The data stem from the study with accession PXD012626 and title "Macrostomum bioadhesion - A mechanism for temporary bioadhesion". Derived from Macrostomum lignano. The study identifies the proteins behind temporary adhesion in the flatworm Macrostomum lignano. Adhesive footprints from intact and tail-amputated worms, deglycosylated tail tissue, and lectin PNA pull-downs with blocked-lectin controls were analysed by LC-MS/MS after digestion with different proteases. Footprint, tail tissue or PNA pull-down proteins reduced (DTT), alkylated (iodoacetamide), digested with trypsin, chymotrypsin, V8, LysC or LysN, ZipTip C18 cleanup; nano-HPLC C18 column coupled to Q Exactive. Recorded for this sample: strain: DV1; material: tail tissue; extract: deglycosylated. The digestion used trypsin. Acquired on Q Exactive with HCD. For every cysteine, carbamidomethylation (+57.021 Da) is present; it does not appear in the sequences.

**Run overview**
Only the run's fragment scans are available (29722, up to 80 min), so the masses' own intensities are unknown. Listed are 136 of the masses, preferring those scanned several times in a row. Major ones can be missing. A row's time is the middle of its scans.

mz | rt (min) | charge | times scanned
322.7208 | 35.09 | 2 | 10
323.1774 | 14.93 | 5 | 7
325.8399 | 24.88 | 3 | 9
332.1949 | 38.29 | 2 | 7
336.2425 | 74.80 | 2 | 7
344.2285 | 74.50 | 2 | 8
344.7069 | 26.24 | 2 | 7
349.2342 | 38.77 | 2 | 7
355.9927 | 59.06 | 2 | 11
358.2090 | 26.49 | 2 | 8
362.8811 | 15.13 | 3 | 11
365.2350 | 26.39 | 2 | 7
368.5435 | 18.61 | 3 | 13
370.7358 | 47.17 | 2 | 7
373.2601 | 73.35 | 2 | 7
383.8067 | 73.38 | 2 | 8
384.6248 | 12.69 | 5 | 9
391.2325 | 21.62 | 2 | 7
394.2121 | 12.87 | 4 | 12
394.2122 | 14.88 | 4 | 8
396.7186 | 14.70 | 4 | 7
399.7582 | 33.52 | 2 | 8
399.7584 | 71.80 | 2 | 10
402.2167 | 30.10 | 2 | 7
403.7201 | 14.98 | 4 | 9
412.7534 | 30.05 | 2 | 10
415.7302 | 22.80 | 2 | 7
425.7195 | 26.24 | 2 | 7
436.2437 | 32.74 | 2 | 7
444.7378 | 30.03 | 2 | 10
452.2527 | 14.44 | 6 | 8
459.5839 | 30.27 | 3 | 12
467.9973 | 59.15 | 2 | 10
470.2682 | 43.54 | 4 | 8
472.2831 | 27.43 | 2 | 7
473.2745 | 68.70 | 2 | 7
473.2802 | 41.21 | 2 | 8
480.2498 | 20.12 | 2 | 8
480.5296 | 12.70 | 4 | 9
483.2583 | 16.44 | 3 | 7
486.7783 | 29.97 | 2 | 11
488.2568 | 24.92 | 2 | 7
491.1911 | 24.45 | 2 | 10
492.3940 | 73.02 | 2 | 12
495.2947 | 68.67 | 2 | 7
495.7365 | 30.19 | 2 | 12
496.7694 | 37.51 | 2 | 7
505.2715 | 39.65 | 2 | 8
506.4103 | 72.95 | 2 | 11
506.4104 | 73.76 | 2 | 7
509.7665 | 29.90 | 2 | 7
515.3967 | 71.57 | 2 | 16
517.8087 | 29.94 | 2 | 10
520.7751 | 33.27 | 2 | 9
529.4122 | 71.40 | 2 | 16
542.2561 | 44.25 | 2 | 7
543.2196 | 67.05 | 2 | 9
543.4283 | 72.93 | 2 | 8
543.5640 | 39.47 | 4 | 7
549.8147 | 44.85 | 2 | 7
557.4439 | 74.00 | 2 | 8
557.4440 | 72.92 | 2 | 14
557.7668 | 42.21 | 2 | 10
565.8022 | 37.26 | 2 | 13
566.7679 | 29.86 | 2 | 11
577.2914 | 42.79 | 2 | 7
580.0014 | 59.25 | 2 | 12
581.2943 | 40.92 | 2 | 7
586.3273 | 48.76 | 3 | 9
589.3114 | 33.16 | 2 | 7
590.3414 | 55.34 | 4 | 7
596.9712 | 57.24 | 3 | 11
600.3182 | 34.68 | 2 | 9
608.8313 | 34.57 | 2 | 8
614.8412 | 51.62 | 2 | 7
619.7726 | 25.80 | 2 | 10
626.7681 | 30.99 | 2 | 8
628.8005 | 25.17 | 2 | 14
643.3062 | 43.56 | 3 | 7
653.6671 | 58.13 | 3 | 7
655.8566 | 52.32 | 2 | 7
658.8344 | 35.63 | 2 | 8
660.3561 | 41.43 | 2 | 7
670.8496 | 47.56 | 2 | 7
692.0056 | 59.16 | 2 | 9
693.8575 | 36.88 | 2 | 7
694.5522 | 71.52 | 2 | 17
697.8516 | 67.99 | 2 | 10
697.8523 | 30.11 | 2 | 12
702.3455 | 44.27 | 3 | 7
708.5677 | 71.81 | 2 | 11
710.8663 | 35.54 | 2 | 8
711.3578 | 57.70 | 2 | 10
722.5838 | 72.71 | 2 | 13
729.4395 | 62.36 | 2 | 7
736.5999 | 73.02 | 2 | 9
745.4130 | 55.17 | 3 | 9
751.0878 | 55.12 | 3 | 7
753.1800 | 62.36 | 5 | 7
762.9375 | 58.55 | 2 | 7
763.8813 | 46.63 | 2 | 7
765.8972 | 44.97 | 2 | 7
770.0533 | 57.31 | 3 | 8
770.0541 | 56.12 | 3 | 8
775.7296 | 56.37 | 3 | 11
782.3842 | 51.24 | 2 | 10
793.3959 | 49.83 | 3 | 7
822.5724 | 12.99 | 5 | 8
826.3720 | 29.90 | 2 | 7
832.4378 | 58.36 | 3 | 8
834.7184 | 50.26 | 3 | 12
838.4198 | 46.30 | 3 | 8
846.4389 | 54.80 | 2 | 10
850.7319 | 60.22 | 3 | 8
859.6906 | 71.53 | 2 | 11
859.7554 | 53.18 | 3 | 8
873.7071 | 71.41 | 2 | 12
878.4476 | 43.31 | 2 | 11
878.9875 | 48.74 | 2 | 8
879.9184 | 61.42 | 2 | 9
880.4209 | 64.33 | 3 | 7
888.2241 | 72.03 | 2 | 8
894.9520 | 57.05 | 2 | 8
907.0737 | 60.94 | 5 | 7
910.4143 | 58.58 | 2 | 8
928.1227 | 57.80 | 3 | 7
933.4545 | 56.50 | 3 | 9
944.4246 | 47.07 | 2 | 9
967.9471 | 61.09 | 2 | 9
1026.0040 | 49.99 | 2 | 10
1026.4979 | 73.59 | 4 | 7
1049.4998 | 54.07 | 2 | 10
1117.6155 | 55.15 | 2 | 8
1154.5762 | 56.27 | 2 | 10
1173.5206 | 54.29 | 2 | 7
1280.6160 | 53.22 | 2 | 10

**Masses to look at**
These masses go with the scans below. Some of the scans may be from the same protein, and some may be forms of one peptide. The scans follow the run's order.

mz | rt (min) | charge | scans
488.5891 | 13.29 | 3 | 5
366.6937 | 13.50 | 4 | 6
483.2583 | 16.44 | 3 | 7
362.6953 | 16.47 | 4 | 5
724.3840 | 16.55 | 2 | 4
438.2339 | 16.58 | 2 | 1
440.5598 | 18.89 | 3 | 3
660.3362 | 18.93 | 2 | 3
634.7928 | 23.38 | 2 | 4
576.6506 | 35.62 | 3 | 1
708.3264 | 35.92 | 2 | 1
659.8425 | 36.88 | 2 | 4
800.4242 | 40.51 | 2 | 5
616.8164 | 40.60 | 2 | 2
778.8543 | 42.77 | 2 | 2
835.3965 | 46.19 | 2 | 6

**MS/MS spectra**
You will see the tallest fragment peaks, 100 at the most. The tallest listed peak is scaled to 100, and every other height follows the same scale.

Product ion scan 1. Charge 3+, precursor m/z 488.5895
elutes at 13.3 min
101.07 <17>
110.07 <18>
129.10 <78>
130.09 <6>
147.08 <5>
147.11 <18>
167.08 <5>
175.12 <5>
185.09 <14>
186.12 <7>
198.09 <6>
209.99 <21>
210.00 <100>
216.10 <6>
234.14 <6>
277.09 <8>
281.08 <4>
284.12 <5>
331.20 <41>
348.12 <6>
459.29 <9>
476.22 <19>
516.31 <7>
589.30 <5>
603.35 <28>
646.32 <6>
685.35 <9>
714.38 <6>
Matched peaks: 101.07 = immonium Q; 129.10 = y1-H2O; 130.09 = y1-NH3; 147.11 = y1; 234.14 = y2; 331.20 = y3; 348.12 = int. M[+15.9949]EA; 459.29 = y4; 476.22 = b4; 516.31 = y5; 589.30 = b5; 603.35 = y6; 646.32 = b6; 714.38 = y7-NH3
Plausible peptides: {"KM[+15.9949]EALGSQSGKPSK": "99%"}

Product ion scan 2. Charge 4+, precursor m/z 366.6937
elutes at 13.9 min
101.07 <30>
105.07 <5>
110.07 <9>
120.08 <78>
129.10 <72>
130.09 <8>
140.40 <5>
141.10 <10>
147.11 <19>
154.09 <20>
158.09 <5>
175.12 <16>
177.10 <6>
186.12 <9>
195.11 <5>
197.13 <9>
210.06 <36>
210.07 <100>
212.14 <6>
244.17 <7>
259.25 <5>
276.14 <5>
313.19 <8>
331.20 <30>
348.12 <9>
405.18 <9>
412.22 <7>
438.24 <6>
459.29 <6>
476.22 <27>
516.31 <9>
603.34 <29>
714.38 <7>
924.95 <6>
The same neutral mass as scan 1, in a different charge state. Shared peaks include that scan's b4, y1, y3, y4, y5 and y6.
Matched peaks: 101.07 = immonium Q; 129.10 = y1-H2O; 130.09 = y1-NH3; 147.11 = y1; 212.14 = b2-CH4SO; 276.14 = b2; 313.19 = y3-H2O; 331.20 = y3; 348.12 = int. M[+15.9949]EA; 405.18 = b3; 412.22 = b4-CH4SO; 438.24 = y9 2+; 459.29 = y4; 476.22 = b4; 516.31 = y5; 603.34 = y6; 714.38 = y7-NH3
Plausible peptides: {"KM[+15.9949]EALGSQSGKPSK": "99%"}

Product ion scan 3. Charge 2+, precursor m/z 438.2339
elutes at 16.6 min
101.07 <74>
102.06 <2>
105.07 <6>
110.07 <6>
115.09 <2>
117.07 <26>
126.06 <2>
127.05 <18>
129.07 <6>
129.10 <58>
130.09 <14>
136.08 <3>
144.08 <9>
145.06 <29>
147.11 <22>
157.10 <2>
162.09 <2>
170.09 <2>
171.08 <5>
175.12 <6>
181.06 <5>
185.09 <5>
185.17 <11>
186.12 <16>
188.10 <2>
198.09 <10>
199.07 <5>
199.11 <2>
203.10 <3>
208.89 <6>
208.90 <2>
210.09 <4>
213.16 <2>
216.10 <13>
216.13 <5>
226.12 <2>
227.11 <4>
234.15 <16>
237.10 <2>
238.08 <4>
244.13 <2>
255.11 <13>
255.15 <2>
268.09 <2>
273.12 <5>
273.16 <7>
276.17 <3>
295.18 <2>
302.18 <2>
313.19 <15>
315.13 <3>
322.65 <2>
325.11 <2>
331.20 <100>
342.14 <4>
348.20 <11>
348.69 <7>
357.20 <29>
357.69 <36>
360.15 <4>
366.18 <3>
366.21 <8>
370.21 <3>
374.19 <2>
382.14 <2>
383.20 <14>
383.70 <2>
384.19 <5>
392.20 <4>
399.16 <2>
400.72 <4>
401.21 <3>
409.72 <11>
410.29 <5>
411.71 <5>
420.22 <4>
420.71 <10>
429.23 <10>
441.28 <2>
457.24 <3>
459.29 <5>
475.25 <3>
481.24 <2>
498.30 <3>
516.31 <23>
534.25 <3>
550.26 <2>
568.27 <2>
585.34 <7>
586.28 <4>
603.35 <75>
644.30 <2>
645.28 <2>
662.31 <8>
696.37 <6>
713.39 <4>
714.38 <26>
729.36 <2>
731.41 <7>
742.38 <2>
Compared with scan 2, the neutral mass is about 588.29 Da lighter. Shared peaks include that scan's y1, y3, y4, y5 and y6.
Matched peaks: 101.07 = immonium Q; 117.07 = a2; 127.05 = b2-H2O; 129.10 = y1-H2O; 130.09 = y1-NH3; 145.06 = b2; 147.11 = y1; 157.10 = int. PS-CO; 185.09 = int. PS; 186.12 = int. GK; 188.10 = int. SQ-CO; 198.09 = int. SQ-H2O; 216.10 = int. SQ; 216.13 = y2-H2O; 234.15 = y2; 255.11 = b3-H2O; 255.15 = int. SGK-H2O; 273.12 = b3; 273.16 = int. SGK; 302.18 = y6 2+; 313.19 = y3-H2O; 331.20 = y3; 342.14 = b4-H2O; 357.20 = y7-H2O 2+; 357.69 = y7-NH3 2+; 360.15 = b4; 366.21 = y7 2+; 370.21 = int. SGKP; 399.16 = b5-H2O; 400.72 = y8-H2O 2+; 401.21 = y8-NH3 2+; 409.72 = y8 2+; 429.23 = p-H2O 2+; 441.28 = y4-H2O; 459.29 = y4; 498.30 = y5-H2O; 516.31 = y5; 585.34 = y6-H2O; 603.35 = y6; 713.39 = y7-H2O; 714.38 = y7-NH3; 729.36 = b8; 731.41 = y7
Plausible peptides: {"GSQSGKPSK": "99%"}

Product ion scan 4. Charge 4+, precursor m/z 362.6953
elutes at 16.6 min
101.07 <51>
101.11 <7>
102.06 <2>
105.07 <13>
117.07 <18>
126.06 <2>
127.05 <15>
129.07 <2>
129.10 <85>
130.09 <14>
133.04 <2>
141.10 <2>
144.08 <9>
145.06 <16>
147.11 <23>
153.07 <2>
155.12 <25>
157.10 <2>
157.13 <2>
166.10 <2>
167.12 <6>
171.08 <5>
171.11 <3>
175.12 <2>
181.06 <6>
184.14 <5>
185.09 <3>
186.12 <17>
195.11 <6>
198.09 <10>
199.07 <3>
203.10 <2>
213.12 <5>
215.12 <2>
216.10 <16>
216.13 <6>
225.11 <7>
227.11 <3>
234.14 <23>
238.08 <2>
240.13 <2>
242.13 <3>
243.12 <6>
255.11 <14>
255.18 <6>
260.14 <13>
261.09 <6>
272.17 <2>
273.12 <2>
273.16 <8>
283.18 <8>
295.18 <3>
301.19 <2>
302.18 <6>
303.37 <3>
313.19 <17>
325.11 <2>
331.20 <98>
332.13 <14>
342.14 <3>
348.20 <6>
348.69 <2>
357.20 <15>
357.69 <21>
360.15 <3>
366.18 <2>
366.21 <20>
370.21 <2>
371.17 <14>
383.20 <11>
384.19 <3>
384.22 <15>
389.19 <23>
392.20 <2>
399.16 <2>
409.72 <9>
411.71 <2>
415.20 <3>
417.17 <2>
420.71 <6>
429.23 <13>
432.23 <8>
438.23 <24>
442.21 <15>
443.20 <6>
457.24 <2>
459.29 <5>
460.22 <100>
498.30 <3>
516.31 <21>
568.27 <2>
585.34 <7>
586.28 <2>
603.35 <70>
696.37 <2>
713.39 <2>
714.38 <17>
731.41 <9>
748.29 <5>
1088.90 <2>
Relative to scan 2, the neutral mass is about 15.99 Da lighter. The peaks in common include that scan's y1, y3, y4, y5, y6 and y9 2+. Moved by the same mass: scan 2's b2 to 260.14, b3 to 389.19, b4 to 460.22.
Matched peaks: 101.07 = immonium Q; 101.11 = a1; 102.06 = immonium E; 117.07 = int. GS-CO; 127.05 = int. GS-H2O; 129.10 = y1-H2O; 130.09 = y1-NH3; 145.06 = int. GS; 147.11 = y1; 157.10 = y3-H2O 2+; 166.10 = y3 2+; 171.11 = int. LG; 185.09 = int. PS; 186.12 = int. GK; 198.09 = int. SQ-H2O; 216.10 = int. SQ; 216.13 = y2-H2O; 234.14 = y2; 242.13 = b2-H2O; 243.12 = b2-NH3; 255.11 = int. GSQ-H2O; 260.14 = b2; 261.09 = int. ME; 273.12 = int. GSQ; 273.16 = int. SGK; 283.18 = int. GKP; 302.18 = y6 2+; 313.19 = y3-H2O; 331.20 = y3; 332.13 = int. MEA; 357.20 = y7-H2O 2+; 357.69 = y7-NH3 2+; 360.15 = int. GSQS; 370.21 = int. SGKP; 371.17 = b3-H2O; 389.19 = b3; 409.72 = y8 2+; 429.23 = y9-H2O 2+; 432.23 = a4; 438.23 = y9 2+; 442.21 = b4-H2O; 443.20 = b4-NH3; 459.29 = y4; 460.22 = b4; 498.30 = y5-H2O; 516.31 = y5; 585.34 = y6-H2O; 603.35 = y6; 713.39 = y7-H2O; 714.38 = y7-NH3; 731.41 = y7
Plausible peptides: {"KMEALGSQSGKPSK": "99%"}

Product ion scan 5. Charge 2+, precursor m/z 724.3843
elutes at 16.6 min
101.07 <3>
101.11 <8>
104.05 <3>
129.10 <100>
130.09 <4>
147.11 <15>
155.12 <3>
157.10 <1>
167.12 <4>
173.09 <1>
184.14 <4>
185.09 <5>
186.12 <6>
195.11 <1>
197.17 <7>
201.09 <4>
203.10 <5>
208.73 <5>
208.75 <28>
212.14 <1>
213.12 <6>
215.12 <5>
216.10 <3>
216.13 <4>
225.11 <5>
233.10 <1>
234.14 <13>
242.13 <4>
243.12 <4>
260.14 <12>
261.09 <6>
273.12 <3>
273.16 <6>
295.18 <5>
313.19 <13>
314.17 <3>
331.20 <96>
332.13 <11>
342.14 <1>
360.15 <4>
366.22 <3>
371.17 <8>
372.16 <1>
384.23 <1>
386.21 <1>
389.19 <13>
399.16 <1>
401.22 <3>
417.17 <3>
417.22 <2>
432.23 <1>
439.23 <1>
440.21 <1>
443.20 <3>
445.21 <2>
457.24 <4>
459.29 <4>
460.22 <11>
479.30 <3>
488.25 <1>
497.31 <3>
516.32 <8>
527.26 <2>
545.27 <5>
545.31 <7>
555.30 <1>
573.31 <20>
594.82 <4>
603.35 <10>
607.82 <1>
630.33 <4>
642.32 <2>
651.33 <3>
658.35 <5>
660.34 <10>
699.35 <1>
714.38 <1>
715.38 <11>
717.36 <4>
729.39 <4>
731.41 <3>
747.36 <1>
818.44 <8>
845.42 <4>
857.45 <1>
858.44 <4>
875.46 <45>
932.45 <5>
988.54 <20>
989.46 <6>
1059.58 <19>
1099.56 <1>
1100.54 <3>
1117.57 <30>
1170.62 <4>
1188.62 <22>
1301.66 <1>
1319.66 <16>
Same neutral mass as scan 4, in a different charge state and at about the same time. The peaks in common include that scan's b4, y1, y2, y3, y4, y5, y6 and y7.
Matched peaks: 101.07 = immonium Q; 101.11 = a1; 104.05 = immonium M; 129.10 = y1-H2O; 130.09 = y1-NH3; 147.11 = y1; 157.10 = int. PS-CO; 173.09 = int. EA-CO; 185.09 = int. PS; 186.12 = int. GK; 201.09 = int. EA; 216.10 = int. SQ; 216.13 = y2-H2O; 233.10 = int. ME-CO; 234.14 = y2; 242.13 = b2-H2O; 243.12 = b2-NH3; 260.14 = b2; 261.09 = int. ME; 273.12 = int. GSQ; 273.16 = int. SGK; 313.19 = y3-H2O; 314.17 = y3-NH3; 331.20 = y3; 332.13 = int. MEA; 360.15 = int. GSQS; 371.17 = b3-H2O; 372.16 = b3-NH3; 386.21 = int. LGSQ; 389.19 = b3; 401.22 = int. QSGK; 432.23 = a4; 443.20 = b4-NH3; 445.21 = int. MEAL; 459.29 = y4; 460.22 = b4; 516.32 = y5; 545.31 = a5; 555.30 = b5-H2O; 573.31 = b5; 594.82 = y12 2+; 603.35 = y6; 607.82 = b12 2+; 630.33 = b6; 642.32 = b13-H2O 2+; 651.33 = b13 2+; 660.34 = y13 2+; 699.35 = b7-H2O; 714.38 = y7-NH3; 715.38 = p-H2O 2+; 717.36 = b7; 731.41 = y7; 818.44 = y8; 845.42 = b8; 857.45 = y9-H2O; 858.44 = y9-NH3; 875.46 = y9; 932.45 = b9; 988.54 = y10; 1059.58 = y11; 1099.56 = b11-H2O; 1100.54 = b11-NH3; 1117.57 = b11; 1170.62 = y12-H2O; 1188.62 = y12; 1301.66 = b13; 1319.66 = y13
Plausible peptides: {"KMEALGSQSGKPSK": "99%"}

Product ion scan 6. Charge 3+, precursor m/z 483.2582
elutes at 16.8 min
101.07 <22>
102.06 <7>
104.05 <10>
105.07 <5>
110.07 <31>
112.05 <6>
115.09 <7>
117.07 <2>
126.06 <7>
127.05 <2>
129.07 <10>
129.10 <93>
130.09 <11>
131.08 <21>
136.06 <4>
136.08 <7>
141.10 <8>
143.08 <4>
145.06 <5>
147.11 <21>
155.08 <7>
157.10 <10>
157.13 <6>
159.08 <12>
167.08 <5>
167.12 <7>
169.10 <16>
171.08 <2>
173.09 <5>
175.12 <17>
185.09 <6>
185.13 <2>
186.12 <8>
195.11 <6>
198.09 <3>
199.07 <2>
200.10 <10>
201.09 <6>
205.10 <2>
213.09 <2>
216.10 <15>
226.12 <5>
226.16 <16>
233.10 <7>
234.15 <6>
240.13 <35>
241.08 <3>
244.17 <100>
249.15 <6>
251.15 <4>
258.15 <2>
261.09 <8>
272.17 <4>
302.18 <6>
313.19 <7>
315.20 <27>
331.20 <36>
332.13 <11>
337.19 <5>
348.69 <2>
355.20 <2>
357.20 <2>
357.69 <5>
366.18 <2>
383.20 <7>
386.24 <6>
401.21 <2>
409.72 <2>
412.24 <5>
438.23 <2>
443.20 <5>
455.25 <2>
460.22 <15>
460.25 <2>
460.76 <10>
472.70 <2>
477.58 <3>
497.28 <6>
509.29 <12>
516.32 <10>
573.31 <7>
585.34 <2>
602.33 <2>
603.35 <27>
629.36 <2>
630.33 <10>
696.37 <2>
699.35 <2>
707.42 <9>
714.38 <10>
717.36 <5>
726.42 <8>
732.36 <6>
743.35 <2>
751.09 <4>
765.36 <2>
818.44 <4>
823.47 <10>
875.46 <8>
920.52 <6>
Same neutral mass as scan 4, at another charge and at about the same time. The peaks in common include scan 4's y1, y2, y3, y5, y6, y6 2+, y8 2+ and y9 2+.
Matched peaks: 101.07 = immonium Q; 102.06 = immonium E; 104.05 = immonium M; 129.10 = y1-H2O; 130.09 = y1-NH3; 147.11 = y1; 157.10 = y3-H2O 2+; 234.15 = y2; 240.13 = int. LGS-H2O; 258.15 = int. LGS; 302.18 = y6 2+; 313.19 = y3-H2O; 331.20 = y3; 332.13 = int. MEA; 357.20 = y7-H2O 2+; 357.69 = y7-NH3 2+; 401.21 = y8-NH3 2+; 409.72 = y8 2+; 438.23 = y9 2+; 443.20 = b4-NH3; 460.22 = b4; 477.58 = p-NH3 3+; 516.32 = y5; 573.31 = b5; 585.34 = y6-H2O; 602.33 = a6; 603.35 = y6; 630.33 = b6; 699.35 = b7-H2O; 714.38 = y7-NH3; 717.36 = b7; 818.44 = y8; 875.46 = y9
Plausible peptides: {"KMEALGSQSGKPSK": "98%"}

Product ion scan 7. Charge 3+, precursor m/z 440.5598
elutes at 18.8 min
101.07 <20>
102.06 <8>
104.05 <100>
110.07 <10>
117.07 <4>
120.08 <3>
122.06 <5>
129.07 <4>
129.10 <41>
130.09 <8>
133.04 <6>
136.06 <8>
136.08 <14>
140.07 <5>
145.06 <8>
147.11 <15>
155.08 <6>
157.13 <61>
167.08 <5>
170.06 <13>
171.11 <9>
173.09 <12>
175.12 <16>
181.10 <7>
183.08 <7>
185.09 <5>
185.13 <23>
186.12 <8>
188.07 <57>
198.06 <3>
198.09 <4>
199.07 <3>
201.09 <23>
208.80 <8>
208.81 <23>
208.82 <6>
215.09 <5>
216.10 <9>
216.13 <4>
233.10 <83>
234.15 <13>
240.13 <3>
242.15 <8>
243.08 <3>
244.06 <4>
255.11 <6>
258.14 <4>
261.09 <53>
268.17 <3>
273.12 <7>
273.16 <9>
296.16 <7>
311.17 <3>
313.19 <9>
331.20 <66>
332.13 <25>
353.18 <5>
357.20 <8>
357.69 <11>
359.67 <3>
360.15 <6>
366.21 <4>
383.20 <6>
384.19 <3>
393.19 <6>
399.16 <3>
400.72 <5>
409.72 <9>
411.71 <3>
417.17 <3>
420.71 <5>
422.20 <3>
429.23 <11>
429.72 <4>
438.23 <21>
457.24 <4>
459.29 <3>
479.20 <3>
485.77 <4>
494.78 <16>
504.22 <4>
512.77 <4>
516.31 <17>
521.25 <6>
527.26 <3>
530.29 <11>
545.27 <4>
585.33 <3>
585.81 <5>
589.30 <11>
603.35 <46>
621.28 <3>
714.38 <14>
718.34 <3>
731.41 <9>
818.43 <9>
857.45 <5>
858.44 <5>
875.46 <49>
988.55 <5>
Relative to scan 4, this peptide measures about 128.09 Da lighter. Recurring here: that scan's y2, y3, y4, y5, y6, y7, y8 2+ and y9 2+. Shifted by that mass: that scan's b3 to 261.09 (b2 here), b4 to 332.13 (b3 here).
Matched peaks: 101.07 = immonium Q; 102.06 = immonium E; 104.05 = immonium M; 117.07 = int. GS-CO; 129.10 = y1-H2O; 130.09 = y1-NH3; 145.06 = int. GS; 147.11 = y1; 157.13 = int. AL-CO; 167.08 = int. PS-H2O; 171.11 = int. LG; 173.09 = int. EA-CO; 183.08 = int. EA-H2O; 185.09 = int. PS; 185.13 = int. AL; 186.12 = int. GK; 198.09 = int. SQ-H2O; 201.09 = int. EA; 216.10 = int. SQ; 216.13 = y2-H2O; 233.10 = a2; 234.15 = y2; 240.13 = int. LGS-H2O; 242.15 = int. ALG; 243.08 = b2-H2O; 255.11 = int. GSQ-H2O; 258.14 = int. LGS; 261.09 = b2; 273.12 = int. GSQ; 273.16 = int. SGK; 313.19 = y3-H2O; 331.20 = y3; 332.13 = b3; 357.20 = y7-H2O 2+; 357.69 = y7-NH3 2+; 360.15 = int. GSQS; 366.21 = y7 2+; 400.72 = y8-H2O 2+; 409.72 = y8 2+; 429.23 = y9-H2O 2+; 429.72 = y9-NH3 2+; 438.23 = y9 2+; 459.29 = y4; 485.77 = y10-H2O 2+; 494.78 = y10 2+; 516.31 = y5; 530.29 = y11 2+; 585.33 = y6-H2O; 585.81 = y12-H2O 2+; 603.35 = y6; 714.38 = y7-NH3; 731.41 = y7; 818.43 = y8; 857.45 = y9-H2O; 858.44 = y9-NH3; 875.46 = y9; 988.55 = y10
Plausible peptides: {"MEALGSQSGKPSK": "99%"}

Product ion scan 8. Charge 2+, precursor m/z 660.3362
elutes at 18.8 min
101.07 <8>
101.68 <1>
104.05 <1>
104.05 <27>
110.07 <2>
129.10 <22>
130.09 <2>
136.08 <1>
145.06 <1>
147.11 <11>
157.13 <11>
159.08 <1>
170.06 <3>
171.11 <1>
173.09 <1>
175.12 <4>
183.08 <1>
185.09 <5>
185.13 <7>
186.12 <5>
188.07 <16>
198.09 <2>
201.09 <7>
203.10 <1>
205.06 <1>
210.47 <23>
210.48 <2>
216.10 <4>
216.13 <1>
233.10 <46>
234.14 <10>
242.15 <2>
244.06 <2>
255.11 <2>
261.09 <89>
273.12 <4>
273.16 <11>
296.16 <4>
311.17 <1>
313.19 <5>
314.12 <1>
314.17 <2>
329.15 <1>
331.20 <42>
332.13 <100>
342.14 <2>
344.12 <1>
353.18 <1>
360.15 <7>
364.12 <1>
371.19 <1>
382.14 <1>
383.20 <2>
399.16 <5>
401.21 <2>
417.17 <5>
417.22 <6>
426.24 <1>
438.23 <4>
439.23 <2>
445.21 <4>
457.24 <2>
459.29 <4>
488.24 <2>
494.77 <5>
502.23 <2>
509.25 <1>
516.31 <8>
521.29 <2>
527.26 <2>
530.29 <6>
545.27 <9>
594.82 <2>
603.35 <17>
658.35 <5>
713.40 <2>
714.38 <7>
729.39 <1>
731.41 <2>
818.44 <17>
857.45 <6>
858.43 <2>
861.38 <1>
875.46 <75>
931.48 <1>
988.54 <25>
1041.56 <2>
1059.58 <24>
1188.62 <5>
The same neutral mass as scan 7, at another charge and at about the same time. The peaks in common include that scan's y6, y7, y8, y9, y9 2+, y10, y10 2+ and y11 2+.
Matched peaks: 101.07 = immonium Q; 104.05 = immonium M; 129.10 = y1-H2O; 130.09 = y1-NH3; 145.06 = int. GS; 147.11 = y1; 157.13 = int. AL-CO; 171.11 = int. LG; 173.09 = int. EA-CO; 183.08 = int. EA-H2O; 185.09 = int. PS; 185.13 = int. AL; 186.12 = int. GK; 198.09 = int. SQ-H2O; 201.09 = int. EA; 216.10 = int. SQ; 216.13 = y2-H2O; 233.10 = a2; 234.14 = y2; 242.15 = int. ALG; 255.11 = int. GSQ-H2O; 261.09 = b2; 273.12 = int. GSQ; 273.16 = int. SGK; 313.19 = y3-H2O; 314.12 = b3-H2O; 314.17 = y3-NH3; 331.20 = y3; 332.13 = b3; 360.15 = int. GSQS; 371.19 = int. EALG; 401.21 = int. QSGK; 417.22 = a4; 438.23 = y9 2+; 445.21 = b4; 459.29 = y4; 494.77 = y10 2+; 502.23 = b5; 516.31 = y5; 521.29 = y11-H2O 2+; 530.29 = y11 2+; 594.82 = y12 2+; 603.35 = y6; 713.40 = y7-H2O; 714.38 = y7-NH3; 731.41 = y7; 818.44 = y8; 857.45 = y9-H2O; 858.43 = y9-NH3; 861.38 = b9; 875.46 = y9; 988.54 = y10; 1041.56 = y11-H2O; 1059.58 = y11; 1188.62 = y12
Plausible peptides: {"MEALGSQSGKPSK": "99%"}

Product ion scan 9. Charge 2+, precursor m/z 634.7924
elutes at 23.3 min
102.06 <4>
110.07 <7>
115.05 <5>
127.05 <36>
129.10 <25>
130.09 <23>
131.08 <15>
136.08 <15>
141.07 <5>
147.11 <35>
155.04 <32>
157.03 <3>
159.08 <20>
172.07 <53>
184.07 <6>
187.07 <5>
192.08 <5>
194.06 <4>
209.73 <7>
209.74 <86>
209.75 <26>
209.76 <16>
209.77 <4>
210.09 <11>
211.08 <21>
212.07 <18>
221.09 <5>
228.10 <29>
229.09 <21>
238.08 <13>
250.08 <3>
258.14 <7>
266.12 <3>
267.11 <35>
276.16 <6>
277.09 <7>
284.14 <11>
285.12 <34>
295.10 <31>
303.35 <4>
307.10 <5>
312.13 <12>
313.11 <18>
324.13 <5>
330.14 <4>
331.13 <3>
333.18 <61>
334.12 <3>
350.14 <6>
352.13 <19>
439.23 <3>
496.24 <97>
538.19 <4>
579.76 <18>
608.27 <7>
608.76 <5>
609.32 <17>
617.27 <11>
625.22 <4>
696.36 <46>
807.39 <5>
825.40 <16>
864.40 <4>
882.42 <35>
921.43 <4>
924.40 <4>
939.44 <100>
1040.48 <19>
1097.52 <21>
Matched peaks: 102.06 = immonium E; 115.05 = int. GG; 129.10 = y1-H2O; 130.09 = y1-NH3; 131.08 = int. GT-CO; 136.08 = immonium Y; 141.07 = int. GT-H2O; 147.11 = y1; 155.04 = b2-NH3; 159.08 = int. GT; 172.07 = b2; 187.07 = int. GE; 211.08 = b3-H2O; 212.07 = b3-NH3; 221.09 = int. YG; 229.09 = b3; 258.14 = y2-H2O; 276.16 = y2; 312.13 = b4-H2O; 313.11 = b4-NH3; 330.14 = b4; 331.13 = int. GGES; 333.18 = y3; 350.14 = int. YGE; 496.24 = y4; 609.32 = y5; 696.36 = y6; 807.39 = y7-H2O; 825.40 = y7; 864.40 = y8-H2O; 882.42 = y8; 921.43 = y9-H2O; 939.44 = y9; 1040.48 = y10; 1097.52 = y11
Plausible peptides: {"GNGTGGESIYGEK": "99%"}

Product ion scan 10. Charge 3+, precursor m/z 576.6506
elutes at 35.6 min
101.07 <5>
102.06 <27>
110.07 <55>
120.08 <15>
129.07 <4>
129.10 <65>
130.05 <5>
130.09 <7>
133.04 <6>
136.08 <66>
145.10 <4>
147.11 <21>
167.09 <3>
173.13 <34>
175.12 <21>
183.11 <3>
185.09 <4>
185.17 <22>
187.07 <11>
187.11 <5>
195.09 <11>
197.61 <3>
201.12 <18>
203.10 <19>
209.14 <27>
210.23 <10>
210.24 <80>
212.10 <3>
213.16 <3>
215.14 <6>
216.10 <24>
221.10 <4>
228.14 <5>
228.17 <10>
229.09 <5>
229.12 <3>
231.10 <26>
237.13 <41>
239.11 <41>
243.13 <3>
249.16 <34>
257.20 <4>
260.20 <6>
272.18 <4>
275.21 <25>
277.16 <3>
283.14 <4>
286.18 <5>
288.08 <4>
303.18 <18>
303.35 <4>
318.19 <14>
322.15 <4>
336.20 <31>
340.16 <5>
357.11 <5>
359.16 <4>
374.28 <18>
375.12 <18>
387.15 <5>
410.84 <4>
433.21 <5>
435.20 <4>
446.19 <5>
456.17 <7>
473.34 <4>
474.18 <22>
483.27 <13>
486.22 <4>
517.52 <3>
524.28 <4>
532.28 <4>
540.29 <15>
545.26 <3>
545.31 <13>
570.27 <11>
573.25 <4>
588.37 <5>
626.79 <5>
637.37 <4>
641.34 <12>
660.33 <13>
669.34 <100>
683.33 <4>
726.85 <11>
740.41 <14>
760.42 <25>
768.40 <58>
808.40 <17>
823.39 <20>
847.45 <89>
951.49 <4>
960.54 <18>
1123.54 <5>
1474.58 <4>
Matched peaks: 102.06 = immonium E; 110.07 = immonium H; 120.08 = immonium F; 129.10 = y1-H2O; 130.09 = y1-NH3; 147.11 = y1; 209.14 = a2; 237.13 = b2; 257.20 = y2-H2O; 275.21 = y2; 286.18 = y5-NH3 2+; 288.08 = int. GDD; 318.19 = b3-H2O; 336.20 = b3; 374.28 = y3; 375.12 = int. SGDD; 387.15 = int. GDDV; 433.21 = int. VFGE; 473.34 = y4; 483.27 = b4; 540.29 = b5; 588.37 = y5; 641.34 = a6; 669.34 = b6; 740.41 = a7; 760.42 = y7; 768.40 = b7; 847.45 = y8; 960.54 = y9
Plausible peptides: {"HVVFGEVISGDDVVKK": "99%"}

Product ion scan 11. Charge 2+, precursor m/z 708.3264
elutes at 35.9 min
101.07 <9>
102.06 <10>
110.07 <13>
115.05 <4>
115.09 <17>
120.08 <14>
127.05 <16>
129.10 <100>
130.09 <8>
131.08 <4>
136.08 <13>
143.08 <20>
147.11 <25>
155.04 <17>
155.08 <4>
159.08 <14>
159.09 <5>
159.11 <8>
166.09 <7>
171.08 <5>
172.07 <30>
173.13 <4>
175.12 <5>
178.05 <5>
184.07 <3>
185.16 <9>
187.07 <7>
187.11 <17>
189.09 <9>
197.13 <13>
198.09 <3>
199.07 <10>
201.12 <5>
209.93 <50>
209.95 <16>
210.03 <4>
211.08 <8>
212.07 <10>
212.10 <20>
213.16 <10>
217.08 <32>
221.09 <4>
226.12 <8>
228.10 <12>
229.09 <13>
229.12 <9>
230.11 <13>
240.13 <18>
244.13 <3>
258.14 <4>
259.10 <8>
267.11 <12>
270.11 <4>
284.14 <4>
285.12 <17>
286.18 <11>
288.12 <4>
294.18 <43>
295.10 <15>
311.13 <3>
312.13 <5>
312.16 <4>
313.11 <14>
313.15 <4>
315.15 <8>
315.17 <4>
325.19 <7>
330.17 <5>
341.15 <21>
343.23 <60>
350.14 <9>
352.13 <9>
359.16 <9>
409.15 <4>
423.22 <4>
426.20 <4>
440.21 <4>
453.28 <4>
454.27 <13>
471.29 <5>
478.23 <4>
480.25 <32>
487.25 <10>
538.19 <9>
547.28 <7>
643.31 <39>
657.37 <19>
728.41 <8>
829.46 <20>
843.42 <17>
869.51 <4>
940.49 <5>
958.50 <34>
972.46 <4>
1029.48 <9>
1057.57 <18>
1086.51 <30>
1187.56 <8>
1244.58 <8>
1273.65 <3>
Relative to scan 9, the neutral mass is about 147.07 Da heavier. Shared peaks include scan 9's b2 and b3. Shifted by that mass: that scan's y1 to 294.18 (y2 here), y2 to 423.22 (y3 here), y3 to 480.25 (y4 here), y4 to 643.31 (y5 here), y6 to 843.42 (y7 here).
Matched peaks: 102.06 = immonium E; 120.08 = immonium F; 136.08 = immonium Y; 155.04 = b2-NH3; 166.09 = y1; 172.07 = b2; 211.08 = b3-H2O; 212.07 = b3-NH3; 229.09 = b3; 294.18 = y2; 312.13 = b4-H2O; 312.16 = int. ESI-H2O; 313.11 = b4-NH3; 315.17 = int. GEK; 330.17 = int. ESI; 350.14 = int. YGE; 423.22 = y3; 478.23 = int. YGEK; 480.25 = y4; 643.31 = y5; 843.42 = y7; 1029.48 = y9; 1086.51 = y10; 1187.56 = y11; 1244.58 = y12
Plausible peptides: {"GNGTGGESIYGEKF": "99%"}

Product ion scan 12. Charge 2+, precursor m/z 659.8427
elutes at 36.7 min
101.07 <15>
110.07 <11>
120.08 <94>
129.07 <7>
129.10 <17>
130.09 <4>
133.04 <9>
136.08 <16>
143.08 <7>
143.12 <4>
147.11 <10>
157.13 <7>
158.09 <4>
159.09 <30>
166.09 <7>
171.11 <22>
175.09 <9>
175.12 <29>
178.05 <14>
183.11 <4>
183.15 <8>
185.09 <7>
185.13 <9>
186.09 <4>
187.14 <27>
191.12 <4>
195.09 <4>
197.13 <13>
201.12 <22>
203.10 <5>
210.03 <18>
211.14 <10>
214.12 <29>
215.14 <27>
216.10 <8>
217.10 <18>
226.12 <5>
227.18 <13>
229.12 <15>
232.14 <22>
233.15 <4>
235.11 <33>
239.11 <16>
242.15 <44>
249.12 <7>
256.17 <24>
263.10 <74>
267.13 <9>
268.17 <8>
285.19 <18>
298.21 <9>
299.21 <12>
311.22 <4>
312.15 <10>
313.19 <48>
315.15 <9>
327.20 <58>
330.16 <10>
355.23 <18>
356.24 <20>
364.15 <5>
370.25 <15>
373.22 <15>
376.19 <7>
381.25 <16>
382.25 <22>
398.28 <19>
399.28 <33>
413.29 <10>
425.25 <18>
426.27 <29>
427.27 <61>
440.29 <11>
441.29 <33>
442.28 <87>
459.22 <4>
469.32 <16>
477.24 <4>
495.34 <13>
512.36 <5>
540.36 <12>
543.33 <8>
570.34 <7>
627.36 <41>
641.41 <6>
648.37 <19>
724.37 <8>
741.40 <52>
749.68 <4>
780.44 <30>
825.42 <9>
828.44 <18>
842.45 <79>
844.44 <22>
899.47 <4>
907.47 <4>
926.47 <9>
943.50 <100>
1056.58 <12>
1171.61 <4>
Matched peaks: 101.07 = immonium Q; 120.08 = immonium F; 158.09 = y1-NH3; 175.12 = y1; 232.14 = y2; 235.11 = a2; 263.10 = b2; 268.17 = int. PLG; 312.15 = int. DIT-H2O; 330.16 = int. DIT; 376.19 = b3; 425.25 = y4-NH3; 442.28 = y4; 459.22 = b4-H2O; 477.24 = b4; 570.34 = y5; 627.36 = y6; 724.37 = y7-NH3; 741.40 = y7; 825.42 = y8-NH3; 842.45 = y8; 926.47 = y9-NH3; 943.50 = y9; 1056.58 = y10; 1171.61 = y11
Plausible peptides: {"FDITTNGQPLGR": "99%"}

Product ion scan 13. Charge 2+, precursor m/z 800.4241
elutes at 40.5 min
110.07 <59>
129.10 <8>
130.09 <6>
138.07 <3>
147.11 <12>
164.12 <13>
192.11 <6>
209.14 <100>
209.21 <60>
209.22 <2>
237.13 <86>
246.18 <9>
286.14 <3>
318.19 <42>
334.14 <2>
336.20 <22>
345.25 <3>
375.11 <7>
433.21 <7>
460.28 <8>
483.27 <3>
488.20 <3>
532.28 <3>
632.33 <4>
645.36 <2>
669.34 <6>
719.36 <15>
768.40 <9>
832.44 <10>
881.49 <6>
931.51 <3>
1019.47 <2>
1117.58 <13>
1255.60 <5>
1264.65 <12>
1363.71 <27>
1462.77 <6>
Relative to scan 10, the neutral mass is about 128.10 Da lighter. Shared peaks include scan 10's b2, b3, b4, b6, b7 and y1. Shifted by that mass: scan 10's y3 to 246.18 (y2 here), y4 to 345.25 (y3 here), y5 to 460.28 (y4 here), y7 to 632.33 (y6 here), y8 to 719.36 (y7 here).
Matched peaks: 110.07 = immonium H; 129.10 = y1-H2O; 130.09 = y1-NH3; 147.11 = y1; 209.14 = a2; 237.13 = b2; 246.18 = y2; 286.14 = int. GEV; 318.19 = b3-H2O; 334.14 = int. FGE; 336.20 = b3; 345.25 = y3; 375.11 = int. SGDD; 433.21 = int. VFGE; 460.28 = y4; 483.27 = b4; 632.33 = y6; 669.34 = b6; 719.36 = y7; 768.40 = b7; 832.44 = y8; 881.49 = b8; 931.51 = y9; 1117.58 = y11; 1255.60 = b12; 1264.65 = y12; 1363.71 = y13; 1462.77 = y14
Plausible peptides: {"HVVFGEVISGDDVVK": "99%"}

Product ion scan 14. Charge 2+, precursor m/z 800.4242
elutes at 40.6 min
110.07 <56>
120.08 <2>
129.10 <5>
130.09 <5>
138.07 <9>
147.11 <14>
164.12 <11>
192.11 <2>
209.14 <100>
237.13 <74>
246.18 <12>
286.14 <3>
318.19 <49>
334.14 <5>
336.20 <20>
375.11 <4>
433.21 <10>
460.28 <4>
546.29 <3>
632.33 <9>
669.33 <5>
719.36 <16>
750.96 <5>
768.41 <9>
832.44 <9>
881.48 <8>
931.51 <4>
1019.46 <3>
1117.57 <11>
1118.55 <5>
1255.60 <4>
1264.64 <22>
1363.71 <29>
The same precursor as scan 13 and at about the same time. The peaks in common include scan 13's y4, y6, y7, y8, y9, y11, y12 and y13.
Matched peaks: 110.07 = immonium H; 120.08 = immonium F; 129.10 = y1-H2O; 130.09 = y1-NH3; 147.11 = y1; 209.14 = a2; 237.13 = b2; 246.18 = y2; 286.14 = int. GEV; 318.19 = b3-H2O; 334.14 = int. FGE; 336.20 = b3; 375.11 = int. SGDD; 433.21 = int. VFGE; 460.28 = y4; 632.33 = y6; 669.33 = b6; 719.36 = y7; 768.41 = b7; 832.44 = y8; 881.48 = b8; 931.51 = y9; 1117.57 = y11; 1255.60 = b12; 1264.64 = y12; 1363.71 = y13
Plausible peptides: {"HVVFGEVISGDDVVK": "99%"}

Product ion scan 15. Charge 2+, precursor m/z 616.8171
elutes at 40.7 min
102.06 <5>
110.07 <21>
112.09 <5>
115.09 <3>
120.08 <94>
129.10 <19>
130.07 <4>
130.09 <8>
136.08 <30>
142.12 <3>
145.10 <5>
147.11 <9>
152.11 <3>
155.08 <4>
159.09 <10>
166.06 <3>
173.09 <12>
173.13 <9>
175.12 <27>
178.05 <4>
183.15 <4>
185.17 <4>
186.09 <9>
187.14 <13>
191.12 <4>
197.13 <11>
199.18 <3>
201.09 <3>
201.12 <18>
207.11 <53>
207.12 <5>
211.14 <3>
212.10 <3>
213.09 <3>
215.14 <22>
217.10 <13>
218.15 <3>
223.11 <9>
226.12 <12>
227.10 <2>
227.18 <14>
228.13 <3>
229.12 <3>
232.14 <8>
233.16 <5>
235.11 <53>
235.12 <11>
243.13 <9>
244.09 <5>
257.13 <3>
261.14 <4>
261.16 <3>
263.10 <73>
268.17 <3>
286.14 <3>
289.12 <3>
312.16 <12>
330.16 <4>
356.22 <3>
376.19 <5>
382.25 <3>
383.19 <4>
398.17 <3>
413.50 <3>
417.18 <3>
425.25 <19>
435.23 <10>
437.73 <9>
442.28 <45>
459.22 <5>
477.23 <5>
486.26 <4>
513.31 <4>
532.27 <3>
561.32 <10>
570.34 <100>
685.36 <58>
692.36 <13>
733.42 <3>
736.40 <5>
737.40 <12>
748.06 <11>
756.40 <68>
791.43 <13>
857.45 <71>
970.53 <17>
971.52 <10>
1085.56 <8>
Matched peaks: 112.09 = immonium R-NH3; 120.08 = immonium F; 145.10 = int. TA-CO; 155.08 = int. TA-H2O; 173.09 = int. TA; 175.12 = y1; 183.15 = int. PL-CO; 187.14 = int. IT-CO; 197.13 = int. IT-H2O; 201.12 = int. DI-CO; 211.14 = int. PL; 215.14 = int. IT; 226.12 = int. GAP; 229.12 = int. DI; 232.14 = y2; 235.11 = a2; 244.09 = int. ADG; 263.10 = b2; 268.17 = int. PLG; 312.16 = int. DIT-H2O; 330.16 = int. DIT; 376.19 = b3; 425.25 = y4-NH3; 442.28 = y4; 459.22 = b4-H2O; 477.23 = b4; 513.31 = y5; 570.34 = y6; 685.36 = y7; 756.40 = y8; 857.45 = y9; 970.53 = y10; 1085.56 = y11
Plausible peptides: {"FDITADGAPLGR": "99%"}

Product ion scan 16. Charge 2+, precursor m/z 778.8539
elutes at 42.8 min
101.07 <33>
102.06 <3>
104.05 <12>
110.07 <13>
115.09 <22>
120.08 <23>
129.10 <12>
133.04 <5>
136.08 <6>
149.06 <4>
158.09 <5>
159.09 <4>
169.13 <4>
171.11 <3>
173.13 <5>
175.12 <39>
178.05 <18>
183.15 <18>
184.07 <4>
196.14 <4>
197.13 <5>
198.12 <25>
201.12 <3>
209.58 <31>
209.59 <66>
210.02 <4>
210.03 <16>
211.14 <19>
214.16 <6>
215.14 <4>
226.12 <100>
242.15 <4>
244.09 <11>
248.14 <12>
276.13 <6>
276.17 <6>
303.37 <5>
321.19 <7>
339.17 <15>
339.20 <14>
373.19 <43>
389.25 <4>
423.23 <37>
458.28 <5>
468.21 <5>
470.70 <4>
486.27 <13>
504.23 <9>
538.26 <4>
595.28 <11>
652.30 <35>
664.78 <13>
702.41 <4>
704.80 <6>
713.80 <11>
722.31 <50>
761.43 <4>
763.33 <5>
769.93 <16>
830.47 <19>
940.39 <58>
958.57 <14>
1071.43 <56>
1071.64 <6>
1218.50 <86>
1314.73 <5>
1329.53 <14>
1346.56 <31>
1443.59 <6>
Matched peaks: 101.07 = immonium Q; 104.05 = immonium M; 120.08 = immonium F; 133.04 = immonium C(cam); 158.09 = y1-NH3; 175.12 = y1; 183.15 = a2; 198.12 = int. PQ-CO; 211.14 = b2; 226.12 = int. PQ; 248.14 = int. QF-CO; 276.13 = int. QF; 276.17 = y2; 321.19 = b3-H2O; 339.20 = b3; 373.19 = int. PQF; 423.23 = y3; 458.28 = a4; 470.70 = y8 2+; 486.27 = b4; 504.23 = int. PQFM; 538.26 = y4; 595.28 = y5; 652.30 = y6; 664.78 = y11-H2O 2+; 713.80 = y12-NH3 2+; 722.31 = y12 2+; 763.33 = y7-NH3; 940.39 = y8; 1071.43 = y9; 1218.50 = y10; 1329.53 = y11-NH3; 1346.56 = y11
Plausible peptides: {"IPQFMCQGGDFTR": "99%"}

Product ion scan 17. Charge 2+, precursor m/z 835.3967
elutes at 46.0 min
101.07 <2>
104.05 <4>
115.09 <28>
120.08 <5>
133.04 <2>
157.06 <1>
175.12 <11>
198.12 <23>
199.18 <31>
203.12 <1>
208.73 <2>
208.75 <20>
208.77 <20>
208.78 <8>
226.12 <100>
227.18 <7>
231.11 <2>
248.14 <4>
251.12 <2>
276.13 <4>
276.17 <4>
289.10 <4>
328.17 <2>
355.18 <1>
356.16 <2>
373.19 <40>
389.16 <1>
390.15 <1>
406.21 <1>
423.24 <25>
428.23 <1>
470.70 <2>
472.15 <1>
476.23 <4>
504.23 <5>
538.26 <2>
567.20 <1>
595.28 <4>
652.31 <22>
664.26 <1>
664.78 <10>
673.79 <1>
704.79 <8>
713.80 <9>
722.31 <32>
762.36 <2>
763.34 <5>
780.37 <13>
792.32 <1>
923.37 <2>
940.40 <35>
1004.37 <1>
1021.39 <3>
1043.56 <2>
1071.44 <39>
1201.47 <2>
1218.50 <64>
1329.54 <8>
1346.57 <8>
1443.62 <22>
Relative to scan 16, the neutral mass is about 113.09 Da heavier. Shared peaks include that scan's y5, y6, y8, y8 2+, y9, y10, y11 and y12 2+.
Matched peaks: 101.07 = immonium Q; 104.05 = immonium M; 120.08 = immonium F; 133.04 = immonium C(cam); 175.12 = y1; 198.12 = int. PQ-CO; 199.18 = a2; 226.12 = int. PQ; 227.18 = b2; 248.14 = int. QF-CO; 276.13 = int. QF; 276.17 = y2; 289.10 = int. CQ; 373.19 = int. PQF; 406.21 = y3-NH3; 423.24 = y3; 470.70 = y8 2+; 504.23 = int. PQFM; 538.26 = y4; 567.20 = int. QFMC; 595.28 = y5; 652.31 = y6; 664.26 = int. PQFMC; 664.78 = y11-H2O 2+; 673.79 = y11 2+; 713.80 = y12-NH3 2+; 722.31 = y12 2+; 762.36 = y7-H2O; 763.34 = y7-NH3; 780.37 = y7; 792.32 = int. PQFMCQ; 923.37 = y8-NH3; 940.40 = y8; 1071.44 = y9; 1201.47 = y10-NH3; 1218.50 = y10; 1329.54 = y11-NH3; 1346.57 = y11; 1443.62 = y12
Plausible peptides: {"IIPQFMCQGGDFTR": "99%"}

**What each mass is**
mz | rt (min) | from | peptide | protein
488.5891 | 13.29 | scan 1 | KM[+15.9949]EALGSQSGKPSK | peptidylprolyl isomerase (A0A1I8I3L9)
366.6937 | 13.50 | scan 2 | KM[+15.9949]EALGSQSGKPSK | peptidylprolyl isomerase (A0A1I8I3L9)
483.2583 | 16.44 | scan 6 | KMEALGSQSGKPSK | peptidylprolyl isomerase (A0A1I8I3L9)
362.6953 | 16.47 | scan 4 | KMEALGSQSGKPSK | peptidylprolyl isomerase (A0A1I8I3L9)
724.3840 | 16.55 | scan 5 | KMEALGSQSGKPSK | peptidylprolyl isomerase (A0A1I8I3L9)
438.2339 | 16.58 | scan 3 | GSQSGKPSK | peptidylprolyl isomerase (A0A1I8I3L9)
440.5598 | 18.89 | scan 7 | MEALGSQSGKPSK | peptidylprolyl isomerase (A0A1I8I3L9)
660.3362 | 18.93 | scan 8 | MEALGSQSGKPSK | peptidylprolyl isomerase (A0A1I8I3L9)
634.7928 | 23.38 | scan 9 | GNGTGGESIYGEK | peptidylprolyl isomerase (A0A1I8I3L9)
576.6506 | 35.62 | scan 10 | HVVFGEVISGDDVVKK | peptidylprolyl isomerase (A0A1I8I3L9)
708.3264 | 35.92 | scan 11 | GNGTGGESIYGEKF | peptidylprolyl isomerase (A0A1I8I3L9)
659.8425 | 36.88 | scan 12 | FDITTNGQPLGR | peptidylprolyl isomerase (A0A1I8I3L9)
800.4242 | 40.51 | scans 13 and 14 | HVVFGEVISGDDVVK | peptidylprolyl isomerase (A0A1I8I3L9)
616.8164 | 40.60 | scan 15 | FDITADGAPLGR | peptidylprolyl isomerase (A0A1I8I3L9)
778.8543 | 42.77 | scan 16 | IPQFMCQGGDFTR | peptidylprolyl isomerase (A0A1I8I3L9)
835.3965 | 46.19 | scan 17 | IIPQFMCQGGDFTR | peptidylprolyl isomerase (A0A1I8I3L9)

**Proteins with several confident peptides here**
- Scans 1, 2, 3, 4, 5, 6, 7, 8, 9, 10, 11, 12, 13, 14, 15, 16 and 17: 11 peptides of peptidylprolyl isomerase (A0A1I8I3L9). These scans cover residues 6-17, 61-88, 131-159 and 167-178 of its 330 residues.